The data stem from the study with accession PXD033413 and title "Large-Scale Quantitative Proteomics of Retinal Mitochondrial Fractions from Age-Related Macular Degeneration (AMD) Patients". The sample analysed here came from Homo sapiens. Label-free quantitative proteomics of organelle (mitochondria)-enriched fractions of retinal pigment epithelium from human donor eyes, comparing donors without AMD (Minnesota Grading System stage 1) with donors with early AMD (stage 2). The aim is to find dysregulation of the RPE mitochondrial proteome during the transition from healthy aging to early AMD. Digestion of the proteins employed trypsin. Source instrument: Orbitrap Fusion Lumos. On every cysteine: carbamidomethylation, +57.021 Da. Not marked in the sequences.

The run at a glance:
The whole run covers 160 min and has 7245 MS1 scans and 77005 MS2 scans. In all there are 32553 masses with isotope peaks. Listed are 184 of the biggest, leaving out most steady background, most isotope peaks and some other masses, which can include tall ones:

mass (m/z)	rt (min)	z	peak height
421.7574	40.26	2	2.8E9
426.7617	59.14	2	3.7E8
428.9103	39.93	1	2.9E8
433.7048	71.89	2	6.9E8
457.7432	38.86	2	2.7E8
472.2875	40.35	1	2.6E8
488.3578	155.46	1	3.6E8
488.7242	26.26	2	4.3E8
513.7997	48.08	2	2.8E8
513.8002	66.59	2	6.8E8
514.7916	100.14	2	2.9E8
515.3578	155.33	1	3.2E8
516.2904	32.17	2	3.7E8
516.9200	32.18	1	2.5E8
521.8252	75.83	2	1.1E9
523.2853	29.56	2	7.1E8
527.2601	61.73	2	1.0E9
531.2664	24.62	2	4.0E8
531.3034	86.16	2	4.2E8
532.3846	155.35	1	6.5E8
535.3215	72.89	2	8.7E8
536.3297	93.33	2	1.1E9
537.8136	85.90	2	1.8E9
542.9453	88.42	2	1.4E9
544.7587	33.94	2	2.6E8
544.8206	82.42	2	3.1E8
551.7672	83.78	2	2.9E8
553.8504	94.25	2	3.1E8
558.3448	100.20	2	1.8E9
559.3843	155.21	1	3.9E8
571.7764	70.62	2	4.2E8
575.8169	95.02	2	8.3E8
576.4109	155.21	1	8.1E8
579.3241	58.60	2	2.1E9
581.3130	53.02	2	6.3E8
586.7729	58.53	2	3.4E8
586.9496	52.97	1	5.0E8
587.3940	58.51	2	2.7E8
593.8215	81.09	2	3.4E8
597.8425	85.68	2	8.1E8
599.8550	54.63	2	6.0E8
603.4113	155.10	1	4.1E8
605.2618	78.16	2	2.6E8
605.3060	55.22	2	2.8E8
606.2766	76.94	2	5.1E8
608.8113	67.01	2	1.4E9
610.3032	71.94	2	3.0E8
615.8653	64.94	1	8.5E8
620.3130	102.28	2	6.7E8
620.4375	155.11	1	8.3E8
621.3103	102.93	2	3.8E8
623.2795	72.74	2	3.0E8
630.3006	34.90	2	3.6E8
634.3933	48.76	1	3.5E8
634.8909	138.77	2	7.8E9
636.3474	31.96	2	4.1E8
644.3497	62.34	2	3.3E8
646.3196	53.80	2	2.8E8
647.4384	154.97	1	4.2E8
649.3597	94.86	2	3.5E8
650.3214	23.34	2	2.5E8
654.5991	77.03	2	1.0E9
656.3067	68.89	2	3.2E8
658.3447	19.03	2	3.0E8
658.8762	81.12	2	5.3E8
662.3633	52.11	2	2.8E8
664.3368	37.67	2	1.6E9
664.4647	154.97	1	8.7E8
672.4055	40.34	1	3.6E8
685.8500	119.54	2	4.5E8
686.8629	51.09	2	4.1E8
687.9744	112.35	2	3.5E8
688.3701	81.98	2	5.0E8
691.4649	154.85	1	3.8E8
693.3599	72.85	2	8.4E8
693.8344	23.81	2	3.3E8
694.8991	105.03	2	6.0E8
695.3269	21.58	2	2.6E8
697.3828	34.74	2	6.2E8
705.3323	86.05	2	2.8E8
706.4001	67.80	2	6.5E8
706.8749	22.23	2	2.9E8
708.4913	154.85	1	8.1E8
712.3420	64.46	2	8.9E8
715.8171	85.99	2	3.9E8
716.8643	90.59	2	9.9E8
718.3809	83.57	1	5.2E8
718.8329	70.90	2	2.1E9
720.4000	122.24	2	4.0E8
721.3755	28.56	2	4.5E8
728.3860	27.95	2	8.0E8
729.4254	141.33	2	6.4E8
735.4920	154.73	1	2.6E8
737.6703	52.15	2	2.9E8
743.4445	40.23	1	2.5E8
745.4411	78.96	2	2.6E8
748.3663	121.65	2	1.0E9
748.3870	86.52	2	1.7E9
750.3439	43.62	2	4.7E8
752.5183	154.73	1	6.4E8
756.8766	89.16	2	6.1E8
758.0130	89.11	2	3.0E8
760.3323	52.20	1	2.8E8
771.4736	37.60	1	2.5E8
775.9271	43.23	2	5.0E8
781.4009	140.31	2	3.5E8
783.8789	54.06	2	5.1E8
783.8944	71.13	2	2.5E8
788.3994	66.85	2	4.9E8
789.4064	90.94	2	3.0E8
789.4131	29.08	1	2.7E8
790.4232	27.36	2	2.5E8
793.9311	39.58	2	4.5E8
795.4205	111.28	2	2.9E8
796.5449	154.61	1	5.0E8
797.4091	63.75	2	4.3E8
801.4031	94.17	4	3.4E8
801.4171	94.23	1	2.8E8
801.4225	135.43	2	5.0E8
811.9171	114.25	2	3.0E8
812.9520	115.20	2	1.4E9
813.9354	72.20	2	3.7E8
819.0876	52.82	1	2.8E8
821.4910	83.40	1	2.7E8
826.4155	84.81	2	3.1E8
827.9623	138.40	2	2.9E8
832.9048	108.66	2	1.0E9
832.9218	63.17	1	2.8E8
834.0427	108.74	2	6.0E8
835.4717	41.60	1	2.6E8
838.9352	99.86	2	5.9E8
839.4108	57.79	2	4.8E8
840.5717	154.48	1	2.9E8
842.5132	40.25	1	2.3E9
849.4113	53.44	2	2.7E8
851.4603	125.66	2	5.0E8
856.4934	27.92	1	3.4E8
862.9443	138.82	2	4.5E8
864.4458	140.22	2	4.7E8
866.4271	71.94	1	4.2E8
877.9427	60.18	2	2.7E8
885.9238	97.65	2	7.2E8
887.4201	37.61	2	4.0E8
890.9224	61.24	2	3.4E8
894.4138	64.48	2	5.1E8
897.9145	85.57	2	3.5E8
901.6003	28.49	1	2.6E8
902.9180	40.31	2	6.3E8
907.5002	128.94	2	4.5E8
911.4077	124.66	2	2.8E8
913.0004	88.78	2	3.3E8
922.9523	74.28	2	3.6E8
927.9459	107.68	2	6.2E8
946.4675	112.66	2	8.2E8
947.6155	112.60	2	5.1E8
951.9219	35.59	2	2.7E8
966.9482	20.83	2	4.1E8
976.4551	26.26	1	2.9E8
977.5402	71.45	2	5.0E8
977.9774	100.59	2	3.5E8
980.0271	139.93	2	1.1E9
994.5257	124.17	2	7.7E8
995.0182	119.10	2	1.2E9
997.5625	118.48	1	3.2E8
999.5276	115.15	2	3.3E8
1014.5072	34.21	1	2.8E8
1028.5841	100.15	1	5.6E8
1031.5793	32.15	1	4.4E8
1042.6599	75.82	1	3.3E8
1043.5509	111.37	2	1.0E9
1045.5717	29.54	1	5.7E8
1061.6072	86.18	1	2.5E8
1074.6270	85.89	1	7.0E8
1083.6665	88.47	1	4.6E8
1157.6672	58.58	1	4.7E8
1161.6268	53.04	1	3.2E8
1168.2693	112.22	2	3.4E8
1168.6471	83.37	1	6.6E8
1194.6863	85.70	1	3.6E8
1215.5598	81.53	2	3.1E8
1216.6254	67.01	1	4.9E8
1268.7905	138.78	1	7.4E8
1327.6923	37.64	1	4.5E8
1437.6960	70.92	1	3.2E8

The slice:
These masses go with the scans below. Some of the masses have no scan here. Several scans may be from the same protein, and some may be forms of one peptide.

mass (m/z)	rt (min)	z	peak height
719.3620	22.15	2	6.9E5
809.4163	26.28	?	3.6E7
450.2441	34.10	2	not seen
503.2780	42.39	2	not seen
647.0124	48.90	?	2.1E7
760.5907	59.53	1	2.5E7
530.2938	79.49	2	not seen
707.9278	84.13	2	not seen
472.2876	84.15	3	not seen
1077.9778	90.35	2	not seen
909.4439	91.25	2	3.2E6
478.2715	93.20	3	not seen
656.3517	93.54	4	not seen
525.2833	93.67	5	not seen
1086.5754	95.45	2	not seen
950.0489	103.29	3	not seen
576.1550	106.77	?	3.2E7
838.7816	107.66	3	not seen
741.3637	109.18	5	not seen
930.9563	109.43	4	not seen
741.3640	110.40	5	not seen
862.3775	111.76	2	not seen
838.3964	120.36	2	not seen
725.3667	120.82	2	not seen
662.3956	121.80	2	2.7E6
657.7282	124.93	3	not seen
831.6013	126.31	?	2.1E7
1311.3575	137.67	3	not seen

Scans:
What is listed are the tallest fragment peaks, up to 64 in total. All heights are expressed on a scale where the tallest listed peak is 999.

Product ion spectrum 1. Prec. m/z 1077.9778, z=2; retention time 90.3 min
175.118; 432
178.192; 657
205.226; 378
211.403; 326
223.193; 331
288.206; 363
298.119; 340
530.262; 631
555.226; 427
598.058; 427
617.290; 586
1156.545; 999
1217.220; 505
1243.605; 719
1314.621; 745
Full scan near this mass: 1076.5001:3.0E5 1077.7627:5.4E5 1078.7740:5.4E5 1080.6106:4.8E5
Proposed sequence: (pyro)-QWEAGSAGAASPEELASPEER, 90%
From: Kelch repeat and BTB domain-containing protein 11 (KBTBD11, O94819)
Peak labels:
y1: 175.118
b2: 298.119
y4: 530.262
b5: 555.226
y5: 617.290
y10: 1156.545
y11: 1243.605
y12: 1314.621

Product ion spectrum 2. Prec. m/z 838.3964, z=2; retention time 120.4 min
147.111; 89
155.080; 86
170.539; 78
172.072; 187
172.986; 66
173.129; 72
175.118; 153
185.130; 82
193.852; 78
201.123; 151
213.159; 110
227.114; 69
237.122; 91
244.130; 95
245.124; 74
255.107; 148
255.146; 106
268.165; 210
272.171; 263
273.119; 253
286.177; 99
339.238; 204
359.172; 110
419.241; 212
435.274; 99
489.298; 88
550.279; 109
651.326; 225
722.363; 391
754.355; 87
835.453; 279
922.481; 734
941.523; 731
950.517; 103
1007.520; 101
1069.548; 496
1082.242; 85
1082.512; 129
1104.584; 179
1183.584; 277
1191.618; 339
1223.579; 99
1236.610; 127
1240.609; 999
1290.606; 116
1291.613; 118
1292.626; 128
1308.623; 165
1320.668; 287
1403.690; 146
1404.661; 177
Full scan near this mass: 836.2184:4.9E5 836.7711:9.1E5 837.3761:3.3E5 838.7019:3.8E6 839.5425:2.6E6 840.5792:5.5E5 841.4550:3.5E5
Proposed sequence: GNTYGNFSLATMFPR, 99%
From: UBX domain-containing protein 4 (UBXN4, Q92575)
Peak labels:
b2: 172.072
int(SL-CO): 173.129
y1: 175.118
int(LA): 185.130
int(SL): 201.123
a3: 245.124
b3-H2O: 255.107
y2-NH3: 255.146
int(LAT-H2O): 268.165
y2: 272.171
b3: 273.119
int(LAT): 286.177
y3: 419.241
y4: 550.279
y5: 651.326
y6: 722.363
y7: 835.453
y8: 922.481
y9: 1069.548
y10: 1183.584
y11-NH3: 1223.579
y11: 1240.609
y12: 1403.690

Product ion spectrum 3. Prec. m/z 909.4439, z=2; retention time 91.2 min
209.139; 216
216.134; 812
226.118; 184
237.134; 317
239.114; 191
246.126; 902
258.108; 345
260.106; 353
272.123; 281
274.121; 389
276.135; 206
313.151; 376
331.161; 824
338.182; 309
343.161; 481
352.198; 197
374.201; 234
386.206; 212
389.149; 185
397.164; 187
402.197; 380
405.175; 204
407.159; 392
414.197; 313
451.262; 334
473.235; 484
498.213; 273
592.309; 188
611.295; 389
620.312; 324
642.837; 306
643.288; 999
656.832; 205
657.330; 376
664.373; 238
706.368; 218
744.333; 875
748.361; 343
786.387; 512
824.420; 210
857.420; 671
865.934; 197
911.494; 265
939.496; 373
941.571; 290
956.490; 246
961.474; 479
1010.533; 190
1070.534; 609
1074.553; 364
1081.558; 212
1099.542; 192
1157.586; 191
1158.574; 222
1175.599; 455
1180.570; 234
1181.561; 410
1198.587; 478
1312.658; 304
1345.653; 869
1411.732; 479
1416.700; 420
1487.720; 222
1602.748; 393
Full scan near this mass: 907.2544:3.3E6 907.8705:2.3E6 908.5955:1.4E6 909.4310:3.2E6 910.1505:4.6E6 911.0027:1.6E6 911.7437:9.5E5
Proposed sequence: SKDAAFQNVLTHVCLD, 99%
From: Outer mitochondrial transmembrane helix translocase (ATAD1, Q8NBU5)
Peak labels:
int(HV-CO): 209.139
b2: 216.134
int(HV): 237.134
int(TH): 239.114
int(CL-CO): 246.126
int(DAA): 258.108
int(VC): 260.106
int(CL): 274.121
int(FQ): 276.135
b3-H2O: 313.151
b3: 331.161
int(THV): 338.182
int(LTH): 352.198
a4: 374.201
int(KDAA): 386.206
y3-H2O: 389.149
int(HVC): 397.164
b4: 402.197
int(DAAF): 405.175
y3: 407.159
b5: 473.235
int(THVC): 498.213
a6: 592.309
b6: 620.312
y5: 643.288
b12(2+): 656.832
b13(2+): 706.368
y6: 744.333
b7: 748.361
b14(2+): 786.387
y7: 857.420
y15(2+): 865.934
y8: 956.490
b9: 961.474
y9: 1070.534
b10: 1074.553
b11-H2O: 1157.586
b11-NH3: 1158.574
b11: 1175.599
y10-H2O: 1180.570
y10-NH3: 1181.561
y10: 1198.587
b12: 1312.658
y11: 1345.653
b13: 1411.732
y12: 1416.700
y13: 1487.720
y14: 1602.748

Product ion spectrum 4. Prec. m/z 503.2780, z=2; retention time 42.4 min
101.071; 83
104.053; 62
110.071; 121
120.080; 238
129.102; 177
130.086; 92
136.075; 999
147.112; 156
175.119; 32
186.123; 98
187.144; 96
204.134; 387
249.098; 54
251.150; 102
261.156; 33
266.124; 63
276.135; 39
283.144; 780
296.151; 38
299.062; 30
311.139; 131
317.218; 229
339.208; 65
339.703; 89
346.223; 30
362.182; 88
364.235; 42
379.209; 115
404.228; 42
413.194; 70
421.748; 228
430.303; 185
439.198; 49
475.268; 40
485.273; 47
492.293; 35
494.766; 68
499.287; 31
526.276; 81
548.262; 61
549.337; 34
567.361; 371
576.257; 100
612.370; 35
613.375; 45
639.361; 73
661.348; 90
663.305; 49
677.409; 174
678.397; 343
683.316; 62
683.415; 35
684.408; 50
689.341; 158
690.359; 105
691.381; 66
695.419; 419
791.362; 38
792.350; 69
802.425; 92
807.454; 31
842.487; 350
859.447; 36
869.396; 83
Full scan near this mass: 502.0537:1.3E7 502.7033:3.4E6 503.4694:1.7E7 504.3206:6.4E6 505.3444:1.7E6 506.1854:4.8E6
Proposed sequence: YFQHLLGK, 99%
From: Hypoxia up-regulated protein 1 (HYOU1, Q9Y4L1)
Peak labels:
Q immonium: 101.071
H immonium: 110.071
F immonium: 120.080
y1-H2O: 129.102
y1-NH3: 130.086
Y immonium: 136.075
y1: 147.112
y2-H2O: 186.123
y2: 204.134
int(HL): 251.150
int(QH): 266.124
int(FQ): 276.135
a2: 283.144
b2: 311.139
y3: 317.218
y6-NH3(2+): 339.703
int(HLL): 364.235
int(QHL): 379.209
int(FQH): 413.194
y7(2+): 421.748
y4: 430.303
b3: 439.198
int(QHLL): 492.293
precursor-NH3(2+): 494.766
int(FQHL): 526.276
a4: 548.262
y5: 567.361
b4: 576.257
a5: 661.348
y6-NH3: 678.397
b5: 689.341
y6: 695.419
b6: 802.425
y7: 842.487
b7: 859.447

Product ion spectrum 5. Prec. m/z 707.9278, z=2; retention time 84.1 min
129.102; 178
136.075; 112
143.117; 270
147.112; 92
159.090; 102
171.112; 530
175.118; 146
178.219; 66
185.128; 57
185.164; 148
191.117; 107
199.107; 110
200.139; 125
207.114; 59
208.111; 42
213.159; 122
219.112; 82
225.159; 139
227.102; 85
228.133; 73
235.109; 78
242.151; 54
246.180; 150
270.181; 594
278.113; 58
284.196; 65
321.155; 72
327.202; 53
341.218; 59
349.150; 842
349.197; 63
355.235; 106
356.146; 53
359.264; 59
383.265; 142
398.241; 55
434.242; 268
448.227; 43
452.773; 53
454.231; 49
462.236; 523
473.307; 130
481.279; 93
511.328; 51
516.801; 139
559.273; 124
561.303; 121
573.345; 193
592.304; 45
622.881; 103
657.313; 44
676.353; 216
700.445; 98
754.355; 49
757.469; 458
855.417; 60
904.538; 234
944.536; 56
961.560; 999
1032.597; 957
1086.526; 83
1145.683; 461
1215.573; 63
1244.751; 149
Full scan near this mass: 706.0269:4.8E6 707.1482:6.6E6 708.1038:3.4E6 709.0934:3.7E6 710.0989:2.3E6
Proposed sequence: AVVLAGFGGLNKLR, 99%
From: Synaptic vesicle membrane protein VAT-1 homolog-like (VAT1L, Q9HCJ6)
Peak labels:
a2: 143.117
b2: 171.112
y1: 175.118
int(LA): 185.128
int(VL-CO): 185.164
int(LN-CO): 200.139
int(VL): 213.159
int(LN): 228.133
int(LAG): 242.151
b3: 270.181
int(VLA): 284.196
int(VLAG): 341.218
b4: 383.265
y8(2+): 452.773
y9(2+): 481.279
b6: 511.328
y10(2+): 516.801
y11(2+): 573.345
y12(2+): 622.881
y6: 700.445
y7: 757.469
y8: 904.538
y9-NH3: 944.536
y9: 961.560
y10: 1032.597
y11: 1145.683
y12: 1244.751

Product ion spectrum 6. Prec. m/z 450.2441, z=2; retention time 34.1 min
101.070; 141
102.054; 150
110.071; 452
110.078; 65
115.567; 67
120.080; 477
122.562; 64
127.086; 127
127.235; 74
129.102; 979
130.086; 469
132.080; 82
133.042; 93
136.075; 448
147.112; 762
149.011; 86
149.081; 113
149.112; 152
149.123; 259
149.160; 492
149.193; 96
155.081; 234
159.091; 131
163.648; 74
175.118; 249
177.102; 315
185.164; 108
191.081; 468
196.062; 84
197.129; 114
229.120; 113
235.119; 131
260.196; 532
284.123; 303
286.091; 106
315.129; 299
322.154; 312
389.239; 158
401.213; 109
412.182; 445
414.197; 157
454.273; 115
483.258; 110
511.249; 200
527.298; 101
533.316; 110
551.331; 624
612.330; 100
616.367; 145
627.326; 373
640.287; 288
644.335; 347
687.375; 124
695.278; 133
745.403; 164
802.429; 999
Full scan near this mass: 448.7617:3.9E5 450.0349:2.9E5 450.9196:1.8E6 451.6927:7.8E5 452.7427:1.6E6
Proposed sequence: PGEQVELK, 99%
From: Hypoxia up-regulated protein 1 (HYOU1, Q9Y4L1)
Peak labels:
Q immonium: 101.070
E immonium: 102.054
a2: 127.086
y1-H2O: 129.102
y1-NH3: 130.086
y1: 147.112
b2: 155.081
y2: 260.196
b3: 284.123
int(GEQ): 315.129
y3: 389.239
b4: 412.182
int(GEQV): 414.197
a5: 483.258
b5: 511.249
y5: 616.367
b6: 640.287
y6: 745.403
y7: 802.429

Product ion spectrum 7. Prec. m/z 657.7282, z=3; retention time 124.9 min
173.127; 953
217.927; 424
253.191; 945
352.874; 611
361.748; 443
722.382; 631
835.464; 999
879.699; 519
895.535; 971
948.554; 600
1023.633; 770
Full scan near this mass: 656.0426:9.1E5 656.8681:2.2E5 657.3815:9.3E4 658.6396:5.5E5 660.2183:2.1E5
Proposed sequence: AGLIRGVVEKLIGLYNQK, 60%
From: Synaptic vesicle membrane protein VAT-1 homolog-like (VAT1L, Q9HCJ6), if the peptide is right
Peak labels:
y6: 722.382
y7: 835.464
b9: 895.535
y8: 948.554
b10: 1023.633

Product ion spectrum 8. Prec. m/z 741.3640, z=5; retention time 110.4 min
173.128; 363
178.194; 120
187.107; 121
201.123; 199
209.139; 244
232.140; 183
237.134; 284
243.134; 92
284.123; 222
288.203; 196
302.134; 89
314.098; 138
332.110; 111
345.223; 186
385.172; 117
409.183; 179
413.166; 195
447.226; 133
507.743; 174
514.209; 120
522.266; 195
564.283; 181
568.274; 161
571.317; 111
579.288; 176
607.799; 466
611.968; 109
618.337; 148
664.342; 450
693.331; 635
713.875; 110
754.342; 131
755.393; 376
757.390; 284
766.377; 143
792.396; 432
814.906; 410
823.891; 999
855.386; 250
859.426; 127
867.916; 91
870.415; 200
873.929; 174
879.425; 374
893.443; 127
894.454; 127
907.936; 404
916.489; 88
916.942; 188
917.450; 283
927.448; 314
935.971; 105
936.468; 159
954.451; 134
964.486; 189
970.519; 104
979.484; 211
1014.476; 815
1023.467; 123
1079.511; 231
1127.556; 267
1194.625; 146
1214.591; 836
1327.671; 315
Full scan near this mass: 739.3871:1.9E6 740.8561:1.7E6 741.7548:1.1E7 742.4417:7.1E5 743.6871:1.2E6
Proposed sequence: HVGDLGNVTADKD(-h2o)GVADVSIEDSVISLSGDHCIIGR, 75% / HVGDLGNVTAD(-h2o)KDGVADVSIEDSVISLSGDHCIIGR, 5% / HVGDLGNVTADKDGVAD(-h2o)VSIEDSVISLSGDHCIIGR, 5%
From: Superoxide dismutase [Cu-Zn] (SOD1, P00441)
Peak labels under the best match:
int(VT-CO): 173.128
int(VS): 187.107
int(VT): 201.123
a2: 209.139
y2: 232.140
b2: 237.134
int(IE): 243.134
int(DVS-H2O): 284.123
int(DVS): 302.134
int(EDS-H2O): 314.098
int(EDS): 332.110
y3: 345.223
b4: 409.183
b9(2+): 447.226
y9(2+): 507.743
b5: 522.266
y10(2+): 564.283
b6: 579.288
y11(2+): 607.799
y5: 618.337
y12(2+): 664.342
b7: 693.331
y13(2+): 713.875
y6: 755.393
y14(2+): 757.390
b16(2+): 766.377
b8: 792.396
y15(2+): 814.906
b17(2+): 823.891
b26(3+): 859.426
y7: 870.415
y16(2+): 879.425
b9: 893.443
b9+i: 894.454
b19-H2O(2+): 907.936
b19(2+): 916.942
b19(2+)+i: 917.450
y8: 927.448
y17(2+): 935.971
y17(2+)+i: 936.468
b10: 964.486
y18(2+): 979.484
y9: 1014.476
b11: 1079.511
y10: 1127.556
y11: 1214.591
y12: 1327.671

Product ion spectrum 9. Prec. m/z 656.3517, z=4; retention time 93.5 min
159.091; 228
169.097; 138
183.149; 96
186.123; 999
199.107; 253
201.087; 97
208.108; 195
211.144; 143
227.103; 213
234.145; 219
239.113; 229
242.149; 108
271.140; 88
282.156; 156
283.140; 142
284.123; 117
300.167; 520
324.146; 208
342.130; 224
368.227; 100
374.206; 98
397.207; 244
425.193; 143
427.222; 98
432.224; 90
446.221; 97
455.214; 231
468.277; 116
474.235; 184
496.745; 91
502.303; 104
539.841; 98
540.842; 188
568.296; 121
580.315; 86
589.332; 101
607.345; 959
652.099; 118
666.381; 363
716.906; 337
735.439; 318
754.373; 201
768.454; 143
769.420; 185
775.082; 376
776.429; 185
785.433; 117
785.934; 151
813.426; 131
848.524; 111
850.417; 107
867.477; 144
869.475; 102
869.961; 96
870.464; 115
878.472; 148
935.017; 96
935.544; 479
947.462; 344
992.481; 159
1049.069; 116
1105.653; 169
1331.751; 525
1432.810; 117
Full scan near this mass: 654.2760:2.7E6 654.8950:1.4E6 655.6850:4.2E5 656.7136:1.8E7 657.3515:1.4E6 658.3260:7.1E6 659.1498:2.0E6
Proposed sequence: GKNPEDLIWHTPEGISIKPLYSK, 99%
From: Methylmalonyl-CoA mutase, mitochondrial (MMUT, P22033)
Peak labels:
W immonium: 159.091
b2-NH3: 169.097
int(PL-CO): 183.149
b2: 186.123
y3(2+): 199.107
int(PL): 211.144
int(PE): 227.103
y2: 234.145
int(HT): 239.113
b3-H2O: 282.156
b3-NH3: 283.140
int(PEG): 284.123
b3: 300.167
int(WH): 324.146
int(PED): 342.130
y6(2+): 368.227
int(PLY): 374.206
y3: 397.207
int(WHT): 425.193
int(PEDL): 455.214
y8(2+): 468.277
int(KPLY): 502.303
int(PEDLI): 568.296
y5-H2O: 589.332
y5: 607.345
precursor-NH3(4+): 652.099
y12(2+): 666.381
y13(2+): 716.906
y6: 735.439
b7: 754.373
y20(3+): 775.082
y14-H2O(2+): 776.429
y14(2+): 785.433
y14(2+)+i: 785.934
y7: 848.524
y15-H2O(2+): 869.475
y15-NH3(2+): 869.961
y15-NH3(2+)+i: 870.464
y15(2+): 878.472
y16(2+): 935.017
y8: 935.544
y18(2+): 1049.069
y10: 1105.653
y12: 1331.751
y13: 1432.810

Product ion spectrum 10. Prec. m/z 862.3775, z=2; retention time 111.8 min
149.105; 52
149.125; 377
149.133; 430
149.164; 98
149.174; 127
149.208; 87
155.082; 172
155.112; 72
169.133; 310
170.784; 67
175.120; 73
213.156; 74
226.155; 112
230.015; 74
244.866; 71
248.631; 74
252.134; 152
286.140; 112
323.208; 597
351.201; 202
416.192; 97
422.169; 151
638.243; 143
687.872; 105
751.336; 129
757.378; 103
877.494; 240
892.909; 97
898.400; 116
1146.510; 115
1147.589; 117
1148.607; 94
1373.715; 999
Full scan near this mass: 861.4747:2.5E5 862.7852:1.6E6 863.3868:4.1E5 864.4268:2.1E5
Proposed sequence: IGDEYFTFITDCKD, 90%
From: T-complex protein 1 subunit gamma (CCT3, P49368)
Peak labels:
b3: 286.140
y3: 422.169
y5: 638.243
y6: 751.336
y7: 898.400
y9: 1146.510

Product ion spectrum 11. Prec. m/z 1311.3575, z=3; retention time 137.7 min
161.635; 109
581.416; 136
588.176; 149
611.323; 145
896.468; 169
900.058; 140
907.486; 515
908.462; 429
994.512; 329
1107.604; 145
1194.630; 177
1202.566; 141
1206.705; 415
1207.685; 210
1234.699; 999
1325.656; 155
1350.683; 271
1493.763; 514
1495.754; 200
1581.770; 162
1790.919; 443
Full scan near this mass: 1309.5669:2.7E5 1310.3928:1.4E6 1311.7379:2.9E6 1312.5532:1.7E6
Proposed sequence: APPLTRPMSLAVPGLTGGAGPAEPLSPAMSISPQATYLSK, 60%
From: NHS-like protein 3 (NHSL3, Q9P206), if the peptide is right
Peak labels:
y8: 907.486
y9: 994.512
y10: 1107.604
y11: 1194.630
a12: 1206.705
b12: 1234.699
y12: 1325.656
y14: 1493.763
y17: 1790.919

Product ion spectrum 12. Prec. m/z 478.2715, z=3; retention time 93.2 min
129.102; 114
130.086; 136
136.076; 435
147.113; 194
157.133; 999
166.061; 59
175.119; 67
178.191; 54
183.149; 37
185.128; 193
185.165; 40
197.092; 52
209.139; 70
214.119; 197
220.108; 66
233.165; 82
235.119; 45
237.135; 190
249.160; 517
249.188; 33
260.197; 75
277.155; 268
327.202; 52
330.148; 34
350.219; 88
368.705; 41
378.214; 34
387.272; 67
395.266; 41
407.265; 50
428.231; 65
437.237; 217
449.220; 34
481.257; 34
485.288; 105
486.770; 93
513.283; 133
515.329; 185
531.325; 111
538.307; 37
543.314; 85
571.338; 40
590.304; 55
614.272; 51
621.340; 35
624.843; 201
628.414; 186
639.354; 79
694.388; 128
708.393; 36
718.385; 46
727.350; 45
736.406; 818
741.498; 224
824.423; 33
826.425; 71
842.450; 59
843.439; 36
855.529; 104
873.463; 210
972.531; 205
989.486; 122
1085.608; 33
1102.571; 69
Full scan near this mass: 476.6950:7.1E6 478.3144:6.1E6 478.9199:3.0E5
Proposed sequence: ALYIVHPTMFIK, 99%
From: Rho GTPase-activating protein 1 (ARHGAP1, Q07960)
Peak labels:
y1-H2O: 129.102
y1-NH3: 130.086
Y immonium: 136.076
y1: 147.113
a2: 157.133
b2: 185.128
int(VH-CO): 209.139
int(HP): 235.119
int(VH): 237.135
int(LY-CO): 249.160
y2: 260.197
int(LY): 277.155
int(PTM): 330.148
int(IVH): 350.219
y6(2+): 368.705
y3: 407.265
y7-H2O(2+): 428.231
y7(2+): 437.237
y8(2+): 486.770
int(YIVH): 513.283
y4: 538.307
y9(2+): 543.314
int(PTMFI): 590.304
y5-H2O: 621.340
y10(2+): 624.843
y5: 639.354
y6: 736.406
y7: 873.463
y8: 972.531
y9: 1085.608

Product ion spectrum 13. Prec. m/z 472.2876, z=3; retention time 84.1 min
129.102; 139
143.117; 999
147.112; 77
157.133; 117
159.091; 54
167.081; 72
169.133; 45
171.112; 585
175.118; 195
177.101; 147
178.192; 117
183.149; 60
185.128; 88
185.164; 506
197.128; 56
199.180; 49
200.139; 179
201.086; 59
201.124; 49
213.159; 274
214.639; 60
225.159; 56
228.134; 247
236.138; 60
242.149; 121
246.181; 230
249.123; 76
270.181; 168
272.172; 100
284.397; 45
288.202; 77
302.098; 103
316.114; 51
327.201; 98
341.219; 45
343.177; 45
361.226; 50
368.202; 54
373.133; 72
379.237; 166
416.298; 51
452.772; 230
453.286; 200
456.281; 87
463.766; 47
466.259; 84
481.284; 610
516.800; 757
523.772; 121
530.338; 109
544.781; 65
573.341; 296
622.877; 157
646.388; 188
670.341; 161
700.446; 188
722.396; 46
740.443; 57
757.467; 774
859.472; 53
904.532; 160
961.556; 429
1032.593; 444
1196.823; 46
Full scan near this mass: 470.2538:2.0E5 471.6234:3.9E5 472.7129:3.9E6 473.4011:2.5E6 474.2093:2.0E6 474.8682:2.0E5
The same neutral mass as scan 5, at another charge and at about the same time. The peaks in common include that scan's y8, y8(2+), y9, y9(2+), y10, y10(2+), y11(2+) and y12(2+).
Proposed sequence: AVVLAGFGGLNKLR, 99%
From: Synaptic vesicle membrane protein VAT-1 homolog-like (VAT1L, Q9HCJ6)
Peak labels:
a2: 143.117
int(LA-CO): 157.133
b2: 171.112
y1: 175.118
int(LA): 185.128
int(VL-CO): 185.164
y3-NH3(2+): 200.139
int(VL): 213.159
int(LN): 228.134
int(LAG): 242.149
b3: 270.181
y2: 288.202
int(VLAG): 341.219
y7(2+): 379.237
y3: 416.298
y8(2+): 452.772
y9(2+): 481.284
y10(2+): 516.800
y4: 530.338
y11(2+): 573.341
y12(2+): 622.877
y6: 700.446
y7-NH3: 740.443
y7: 757.467
y8: 904.532
y9: 961.556
y10: 1032.593

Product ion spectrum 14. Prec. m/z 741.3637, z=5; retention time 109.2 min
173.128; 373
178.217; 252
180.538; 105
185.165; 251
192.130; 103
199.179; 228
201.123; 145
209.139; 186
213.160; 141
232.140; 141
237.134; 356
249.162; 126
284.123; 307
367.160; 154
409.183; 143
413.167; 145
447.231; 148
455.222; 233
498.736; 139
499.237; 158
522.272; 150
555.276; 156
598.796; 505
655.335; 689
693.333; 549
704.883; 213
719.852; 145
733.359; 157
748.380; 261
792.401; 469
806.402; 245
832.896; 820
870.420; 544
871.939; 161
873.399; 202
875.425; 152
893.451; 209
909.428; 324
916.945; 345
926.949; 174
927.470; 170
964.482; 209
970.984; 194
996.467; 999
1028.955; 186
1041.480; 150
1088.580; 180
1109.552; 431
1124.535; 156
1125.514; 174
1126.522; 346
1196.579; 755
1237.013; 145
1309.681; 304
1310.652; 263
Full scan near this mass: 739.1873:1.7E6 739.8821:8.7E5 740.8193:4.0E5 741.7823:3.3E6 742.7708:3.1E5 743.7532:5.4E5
Proposed sequence: HVGDLGNVTADKDGVADVSIEDSVISLSGD(-h2o)HCIIGR, 85%
From: Superoxide dismutase [Cu-Zn] (SOD1, P00441)
Peak labels:
int(VT-CO): 173.128
int(VI-CO): 185.165
int(VT): 201.123
a2: 209.139
int(VI): 213.160
y2: 232.140
b2: 237.134
b4: 409.183
b9(2+): 447.231
y8(2+): 455.222
y9(2+): 498.736
y9(2+)+i: 499.237
b5: 522.272
y10(2+): 555.276
y11(2+): 598.796
y12(2+): 655.335
b7: 693.333
y13(2+): 704.883
y14(2+): 748.380
b8: 792.401
b17(2+): 832.896
y16(2+): 870.420
y25(3+): 875.425
b9: 893.451
y8: 909.428
b19-H2O(2+): 916.945
y17(2+): 926.949
b10: 964.482
y9: 996.467
y10: 1109.552
y11: 1196.579
y12: 1309.681

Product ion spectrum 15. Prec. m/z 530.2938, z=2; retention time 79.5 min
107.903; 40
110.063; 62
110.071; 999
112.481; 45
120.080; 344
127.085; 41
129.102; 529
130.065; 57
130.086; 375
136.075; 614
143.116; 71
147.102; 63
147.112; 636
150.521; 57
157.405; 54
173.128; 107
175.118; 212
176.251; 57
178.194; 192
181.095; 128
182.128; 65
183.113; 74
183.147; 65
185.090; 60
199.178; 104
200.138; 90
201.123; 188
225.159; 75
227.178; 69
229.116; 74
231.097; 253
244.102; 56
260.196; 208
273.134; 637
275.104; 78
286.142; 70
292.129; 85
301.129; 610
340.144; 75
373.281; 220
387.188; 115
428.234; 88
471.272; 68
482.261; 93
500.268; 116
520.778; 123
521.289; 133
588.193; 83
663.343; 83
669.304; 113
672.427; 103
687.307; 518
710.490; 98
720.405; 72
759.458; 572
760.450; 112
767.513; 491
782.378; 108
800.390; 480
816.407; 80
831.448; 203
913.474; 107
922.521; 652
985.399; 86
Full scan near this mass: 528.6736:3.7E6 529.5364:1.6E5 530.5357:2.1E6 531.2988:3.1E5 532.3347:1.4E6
Proposed sequence: HYSLADLLK, 99%
From: Protein-cysteine N-palmitoyltransferase HHAT-like protein (HHATL, Q9HCP6)
Peak labels:
H immonium: 110.071
y1-H2O: 129.102
y1-NH3: 130.086
Y immonium: 136.075
y1: 147.112
int(SL-CO): 173.128
int(SL-H2O): 183.113
int(SL): 201.123
int(DL): 229.116
y2: 260.196
a2: 273.134
b2: 301.129
y3: 373.281
int(SLAD): 387.188
precursor-H2O(2+): 521.289
y6: 672.427
b6: 687.307
y7: 759.458
b7-H2O: 782.378
b7: 800.390
b8: 913.474
y8: 922.521

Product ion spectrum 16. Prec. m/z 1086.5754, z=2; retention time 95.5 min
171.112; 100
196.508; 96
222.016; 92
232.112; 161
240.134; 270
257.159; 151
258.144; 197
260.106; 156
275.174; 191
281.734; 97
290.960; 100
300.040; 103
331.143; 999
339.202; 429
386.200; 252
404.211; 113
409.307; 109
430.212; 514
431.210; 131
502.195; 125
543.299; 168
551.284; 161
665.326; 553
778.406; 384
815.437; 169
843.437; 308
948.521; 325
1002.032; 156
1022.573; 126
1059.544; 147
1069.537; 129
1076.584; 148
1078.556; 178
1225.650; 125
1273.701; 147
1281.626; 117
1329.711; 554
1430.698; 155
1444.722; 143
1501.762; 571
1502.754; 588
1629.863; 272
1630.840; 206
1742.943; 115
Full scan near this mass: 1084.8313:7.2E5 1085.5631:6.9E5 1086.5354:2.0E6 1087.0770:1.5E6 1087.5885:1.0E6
Proposed sequence: AVCVLKGDGPVQGIINFEQK, 99%
From: Superoxide dismutase [Cu-Zn] (SOD1, P00441)
Peak labels:
b2: 171.112
int(VC-CO): 232.112
y2-H2O: 257.159
y2-NH3: 258.144
int(VC): 260.106
y2: 275.174
b3: 331.143
y3-H2O: 386.200
y3: 404.211
b4: 430.212
b5: 543.299
y4: 551.284
y5: 665.326
y6: 778.406
y15(2+): 815.437
b8: 843.437
y8: 948.521
y9-NH3: 1059.544
y9: 1076.584
b11-H2O: 1078.556
y12: 1329.711
y13: 1444.722
y14: 1501.762
y14+i: 1502.754
y15: 1629.863
y16: 1742.943

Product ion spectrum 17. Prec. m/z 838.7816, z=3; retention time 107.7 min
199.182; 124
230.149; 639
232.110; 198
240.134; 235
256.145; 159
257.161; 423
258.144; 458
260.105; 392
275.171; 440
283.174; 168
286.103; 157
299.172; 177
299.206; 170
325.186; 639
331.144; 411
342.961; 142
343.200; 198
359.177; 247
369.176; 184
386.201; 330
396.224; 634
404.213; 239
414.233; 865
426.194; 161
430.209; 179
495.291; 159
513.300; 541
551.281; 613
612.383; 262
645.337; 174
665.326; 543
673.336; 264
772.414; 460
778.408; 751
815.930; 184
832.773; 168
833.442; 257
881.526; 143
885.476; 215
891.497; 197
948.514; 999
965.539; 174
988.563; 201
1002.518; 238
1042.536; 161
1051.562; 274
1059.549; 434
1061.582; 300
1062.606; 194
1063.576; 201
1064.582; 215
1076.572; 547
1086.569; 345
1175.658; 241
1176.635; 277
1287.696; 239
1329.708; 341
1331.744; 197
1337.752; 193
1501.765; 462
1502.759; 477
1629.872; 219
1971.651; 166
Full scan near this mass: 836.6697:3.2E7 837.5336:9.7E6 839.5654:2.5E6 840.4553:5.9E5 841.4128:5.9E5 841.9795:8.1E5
Compared with scan 16, the neutral mass is about 342.19 Da heavier. Recurring here: scan 16's y4, y5, y6, y8, y9, y12, y14 and y15. Shifted by that mass: that scan's b2 to 513.300 (b5 here), b3 to 673.336 (b6 here), b4 to 772.414 (b7 here), b5 to 885.476 (b8 here).
Proposed sequence: (ac)-ATKAVCVLKGDGPVQGIINFEQK, 99%
From: Superoxide dismutase [Cu-Zn] (SOD1, P00441)
Peak labels:
int(TK): 230.149
int(VC-CO): 232.110
y2-H2O: 257.161
y2-NH3: 258.144
int(VC): 260.105
y2: 275.171
int(QGI): 299.172
int(KAV): 299.206
b3-H2O: 325.186
int(AVC): 331.144
b3: 343.200
int(VCV): 359.177
int(DGPV): 369.176
y3-H2O: 386.201
b4-H2O: 396.224
y3: 404.213
b4: 414.233
int(AVCV): 430.209
b5-H2O: 495.291
b5: 513.300
y4: 551.281
a6: 645.337
y5: 665.326
b6: 673.336
b7: 772.414
y6: 778.408
precursor-H2O(3+): 832.773
b8: 885.476
y7: 891.497
y8: 948.514
y19-NH3(2+): 1042.536
y9-NH3: 1059.549
y9: 1076.572
y20(2+): 1086.569
y10: 1175.658
y12: 1329.708
y14: 1501.765
y14+i: 1502.759
y15: 1629.872

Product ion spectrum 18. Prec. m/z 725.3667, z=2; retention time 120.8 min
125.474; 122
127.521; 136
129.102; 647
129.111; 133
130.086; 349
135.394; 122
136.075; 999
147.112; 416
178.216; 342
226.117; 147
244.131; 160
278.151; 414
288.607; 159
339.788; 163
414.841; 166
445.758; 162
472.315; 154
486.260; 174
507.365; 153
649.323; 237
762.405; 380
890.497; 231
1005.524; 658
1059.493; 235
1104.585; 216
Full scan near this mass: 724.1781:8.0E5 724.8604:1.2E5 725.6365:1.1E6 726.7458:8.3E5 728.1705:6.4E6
Proposed sequence: (pyro)-QAYVDKLEELMK, 99%
From: Heat shock protein 105 kDa (HSPH1, Q92598)
Peak labels:
y1-H2O: 129.102
y1-NH3: 130.086
Y immonium: 136.075
y1: 147.112
y2: 278.151
y7(2+): 445.758
y5: 649.323
y6: 762.405
y7: 890.497
y8: 1005.524
b9: 1059.493
y9: 1104.585

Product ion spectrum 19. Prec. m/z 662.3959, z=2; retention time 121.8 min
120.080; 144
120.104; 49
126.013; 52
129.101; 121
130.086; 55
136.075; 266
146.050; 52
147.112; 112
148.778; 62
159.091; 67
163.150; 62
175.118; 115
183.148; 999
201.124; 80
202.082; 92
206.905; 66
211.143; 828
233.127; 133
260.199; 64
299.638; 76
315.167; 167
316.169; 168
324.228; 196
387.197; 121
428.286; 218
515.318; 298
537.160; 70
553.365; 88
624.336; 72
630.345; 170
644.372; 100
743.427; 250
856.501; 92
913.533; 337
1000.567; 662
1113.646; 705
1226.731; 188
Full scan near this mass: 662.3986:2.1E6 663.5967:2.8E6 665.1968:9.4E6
Proposed sequence: PLLSGLLDSPALK, 99%
From: Fatty acid synthase (FASN, P49327)
Peak labels:
y1-H2O: 129.101
y1-NH3: 130.086
y1: 147.112
a2: 183.148
int(LS): 201.124
b2: 211.143
y2: 260.199
b3: 324.228
y4: 428.286
y5: 515.318
y6: 630.345
y7: 743.427
y9: 913.533
y10: 1000.567
y11: 1113.646
y12: 1226.731

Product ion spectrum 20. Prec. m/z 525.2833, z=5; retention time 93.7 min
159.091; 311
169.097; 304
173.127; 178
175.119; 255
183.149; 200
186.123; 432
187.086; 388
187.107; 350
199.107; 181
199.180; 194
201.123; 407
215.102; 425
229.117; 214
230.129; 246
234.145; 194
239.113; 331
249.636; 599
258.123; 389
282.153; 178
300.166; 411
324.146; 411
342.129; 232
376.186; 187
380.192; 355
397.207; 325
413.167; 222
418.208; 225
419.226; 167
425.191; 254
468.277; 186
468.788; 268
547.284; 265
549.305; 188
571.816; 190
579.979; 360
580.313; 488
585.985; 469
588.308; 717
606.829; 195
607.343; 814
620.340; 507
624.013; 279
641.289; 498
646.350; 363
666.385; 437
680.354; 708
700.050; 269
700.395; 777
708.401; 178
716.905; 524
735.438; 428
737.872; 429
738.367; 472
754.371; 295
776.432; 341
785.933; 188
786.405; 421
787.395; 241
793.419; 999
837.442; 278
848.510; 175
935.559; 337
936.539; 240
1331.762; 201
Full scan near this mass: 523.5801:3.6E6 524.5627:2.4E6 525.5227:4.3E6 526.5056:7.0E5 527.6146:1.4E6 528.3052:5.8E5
Same neutral mass as scan 9, at another charge and at about the same time. Shared peaks include that scan's y5, y6, y7, y8, y8(2+), y12, y12(2+) and y13(2+).
Proposed sequence: GKNPEDLIWHTPEGISIKPLYSK, 99%
From: Methylmalonyl-CoA mutase, mitochondrial (MMUT, P22033)
Peak labels:
W immonium: 159.091
b2-NH3: 169.097
b2: 186.123
y3(2+): 199.107
y2: 234.145
b3-H2O: 282.153
b3: 300.166
int(PED): 342.129
b4-NH3: 380.192
y3: 397.207
int(WHT): 425.191
y8(2+): 468.277
y15(3+): 585.985
y5: 607.343
b6: 641.289
y12(2+): 666.385
y13-NH3(2+): 708.401
y13(2+): 716.905
y6: 735.438
b7: 754.371
y14-H2O(2+): 776.432
y7: 848.510
y8: 935.559
y12: 1331.762

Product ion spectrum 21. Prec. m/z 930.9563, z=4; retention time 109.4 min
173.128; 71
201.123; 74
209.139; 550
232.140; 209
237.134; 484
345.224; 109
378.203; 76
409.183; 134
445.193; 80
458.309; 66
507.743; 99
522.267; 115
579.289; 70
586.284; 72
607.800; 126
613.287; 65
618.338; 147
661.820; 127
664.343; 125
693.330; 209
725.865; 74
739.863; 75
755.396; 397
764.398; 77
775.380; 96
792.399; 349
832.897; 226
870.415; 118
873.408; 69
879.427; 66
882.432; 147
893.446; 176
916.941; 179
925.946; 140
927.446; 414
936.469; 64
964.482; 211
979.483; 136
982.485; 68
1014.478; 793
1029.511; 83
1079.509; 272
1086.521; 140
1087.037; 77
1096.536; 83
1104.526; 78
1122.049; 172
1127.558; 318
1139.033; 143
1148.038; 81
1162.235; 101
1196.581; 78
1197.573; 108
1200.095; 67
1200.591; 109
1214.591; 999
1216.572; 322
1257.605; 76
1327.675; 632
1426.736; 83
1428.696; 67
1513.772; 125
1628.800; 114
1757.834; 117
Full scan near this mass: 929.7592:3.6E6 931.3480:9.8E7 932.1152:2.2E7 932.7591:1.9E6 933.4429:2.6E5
Compared with scan 14, this peptide measures about 18.01 Da heavier. Shared peaks include scan 14's b4, b5, b7, b8, b9, b10, b17(2+) and y2. Shifted by that mass, divided by the ion's charge: scan 14's y8 to 927.446, y9 to 1014.478, y9(2+) to 507.743, y10 to 1127.558, y11 to 1214.591.
Proposed sequence: HVGDLGNVTADKDGVADVSIEDSVISLSGDHCIIGR, 99%
From: Superoxide dismutase [Cu-Zn] (SOD1, P00441)
Peak labels:
int(VT-CO): 173.128
int(VT): 201.123
a2: 209.139
y2: 232.140
b2: 237.134
y3: 345.224
y6(2+): 378.203
b4: 409.183
int(SIED): 445.193
y4: 458.309
y9(2+): 507.743
b5: 522.267
b6: 579.289
y11(2+): 607.800
y5: 618.338
b13(2+): 661.820
y12(2+): 664.343
b7: 693.330
b15(2+): 739.863
y6: 755.396
b16(2+): 775.380
b8: 792.399
b17(2+): 832.897
y7: 870.415
y16(2+): 879.427
b18(2+): 882.432
b9: 893.446
b19-H2O(2+): 916.941
b19(2+): 925.946
y8: 927.446
b10: 964.482
y18(2+): 979.483
b20(2+): 982.485
y9: 1014.478
b11: 1079.509
y20(2+): 1086.521
b22(2+): 1104.526
y21(2+): 1122.049
y10: 1127.558
b23-H2O(2+): 1139.033
b23(2+): 1148.038
y34(3+): 1162.235
y11-H2O: 1196.581
b24(2+): 1197.573
y23(2+): 1200.095
y23(2+)+i: 1200.591
y11: 1214.591
y24(2+): 1257.605
y12: 1327.675
y13: 1426.736
y14: 1513.772
y15: 1628.800
y16: 1757.834

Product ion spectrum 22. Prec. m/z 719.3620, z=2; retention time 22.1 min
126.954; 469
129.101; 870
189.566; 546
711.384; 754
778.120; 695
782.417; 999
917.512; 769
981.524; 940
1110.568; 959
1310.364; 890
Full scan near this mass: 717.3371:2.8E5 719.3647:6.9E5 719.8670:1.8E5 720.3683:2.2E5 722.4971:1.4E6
Proposed sequence: AQQEQAAHQASLR, 90%
From: Transforming acidic coiled-coil-containing protein 2 (TACC2, O95359)
Peak labels:
y6: 711.384
y7: 782.417
y9: 981.524
y10: 1110.568

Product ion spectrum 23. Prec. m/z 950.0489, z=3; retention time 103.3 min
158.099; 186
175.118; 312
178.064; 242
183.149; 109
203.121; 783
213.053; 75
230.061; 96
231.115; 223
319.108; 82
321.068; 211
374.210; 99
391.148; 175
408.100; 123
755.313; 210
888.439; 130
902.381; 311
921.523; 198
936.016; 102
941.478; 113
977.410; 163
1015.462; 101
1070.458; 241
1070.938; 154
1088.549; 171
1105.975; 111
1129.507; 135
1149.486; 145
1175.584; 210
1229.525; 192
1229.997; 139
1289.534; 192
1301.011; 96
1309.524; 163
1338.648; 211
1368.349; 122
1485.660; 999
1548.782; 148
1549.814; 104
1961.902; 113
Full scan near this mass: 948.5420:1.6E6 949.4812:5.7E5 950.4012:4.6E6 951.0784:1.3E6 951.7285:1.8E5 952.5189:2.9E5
Proposed sequence: MVCCSAWSEDHPVCNLFTCGFDR, 99%
From: WD repeat-containing protein 37 (WDR37, Q9Y2I8)
Peak labels:
y1: 175.118
a2: 203.121
b2: 231.115
int(CSA): 319.108
int(CC): 321.068
b3: 391.148
int(CCS): 408.100
y6: 755.313
y7: 902.381
y16(2+): 977.410
y8: 1015.462
y17(2+): 1070.458
y18(2+): 1105.975
y9: 1129.507
y19(2+): 1149.486
y10: 1289.534
y21-NH3(2+): 1301.011
y21(2+): 1309.524
y12: 1485.660

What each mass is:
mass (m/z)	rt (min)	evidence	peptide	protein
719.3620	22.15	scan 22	AQQEQAAHQASLR	TACC2
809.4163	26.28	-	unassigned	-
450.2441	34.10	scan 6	PGEQVELK	HYOU1
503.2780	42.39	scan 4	YFQHLLGK	HYOU1
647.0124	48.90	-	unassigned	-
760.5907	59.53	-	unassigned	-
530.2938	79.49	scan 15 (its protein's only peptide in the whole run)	HYSLADLLK	HHATL (rests on one peptide)
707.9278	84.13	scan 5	AVVLAGFGGLNKLR	VAT1L
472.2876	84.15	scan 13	AVVLAGFGGLNKLR	VAT1L
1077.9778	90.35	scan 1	(pyro)-QWEAGSAGAASPEELASPEER	KBTBD11
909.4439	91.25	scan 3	SKDAAFQNVLTHVCLD	ATAD1
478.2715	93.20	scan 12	ALYIVHPTMFIK	ARHGAP1
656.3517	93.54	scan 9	GKNPEDLIWHTPEGISIKPLYSK	MMUT
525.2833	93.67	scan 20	GKNPEDLIWHTPEGISIKPLYSK	MMUT
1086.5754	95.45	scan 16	AVCVLKGDGPVQGIINFEQK	SOD1
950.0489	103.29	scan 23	MVCCSAWSEDHPVCNLFTCGFDR	WDR37
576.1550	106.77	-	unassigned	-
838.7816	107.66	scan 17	(ac)-ATKAVCVLKGDGPVQGIINFEQK	SOD1
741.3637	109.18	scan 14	HVGDLGNVTADKDGVADVSIEDSVISLSGD(-h2o)HCIIGR	SOD1
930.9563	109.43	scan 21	HVGDLGNVTADKDGVADVSIEDSVISLSGDHCIIGR	SOD1
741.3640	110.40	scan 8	HVGDLGNVTADKD(-h2o)GVADVSIEDSVISLSGDHCIIGR (site uncertain)	SOD1
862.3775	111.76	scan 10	IGDEYFTFITDCKD	CCT3
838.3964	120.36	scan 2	GNTYGNFSLATMFPR	UBXN4
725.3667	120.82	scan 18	(pyro)-QAYVDKLEELMK	HSPH1
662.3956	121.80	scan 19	PLLSGLLDSPALK	FASN
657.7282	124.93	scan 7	AGLIRGVVEKLIGLYNQK (uncertain)	VAT1L, if the peptide is right
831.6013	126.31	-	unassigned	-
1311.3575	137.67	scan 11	APPLTRPMSLAVPGLTGGAGPAEPLSPAMSISPQATYLSK (uncertain)	NHSL3, if the peptide is right

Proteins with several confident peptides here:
- Scans 4 and 6: 2 peptides of Hypoxia up-regulated protein 1 (HYOU1, Q9Y4L1). These scans cover residues 99-106 and 616-623 of its 999 residues.
- Scans 8, 14, 16, 17 and 21: 3 peptides of Superoxide dismutase [Cu-Zn] (SOD1, P00441). These scans cover residues 2-24 and 81-116 of its 154 residues.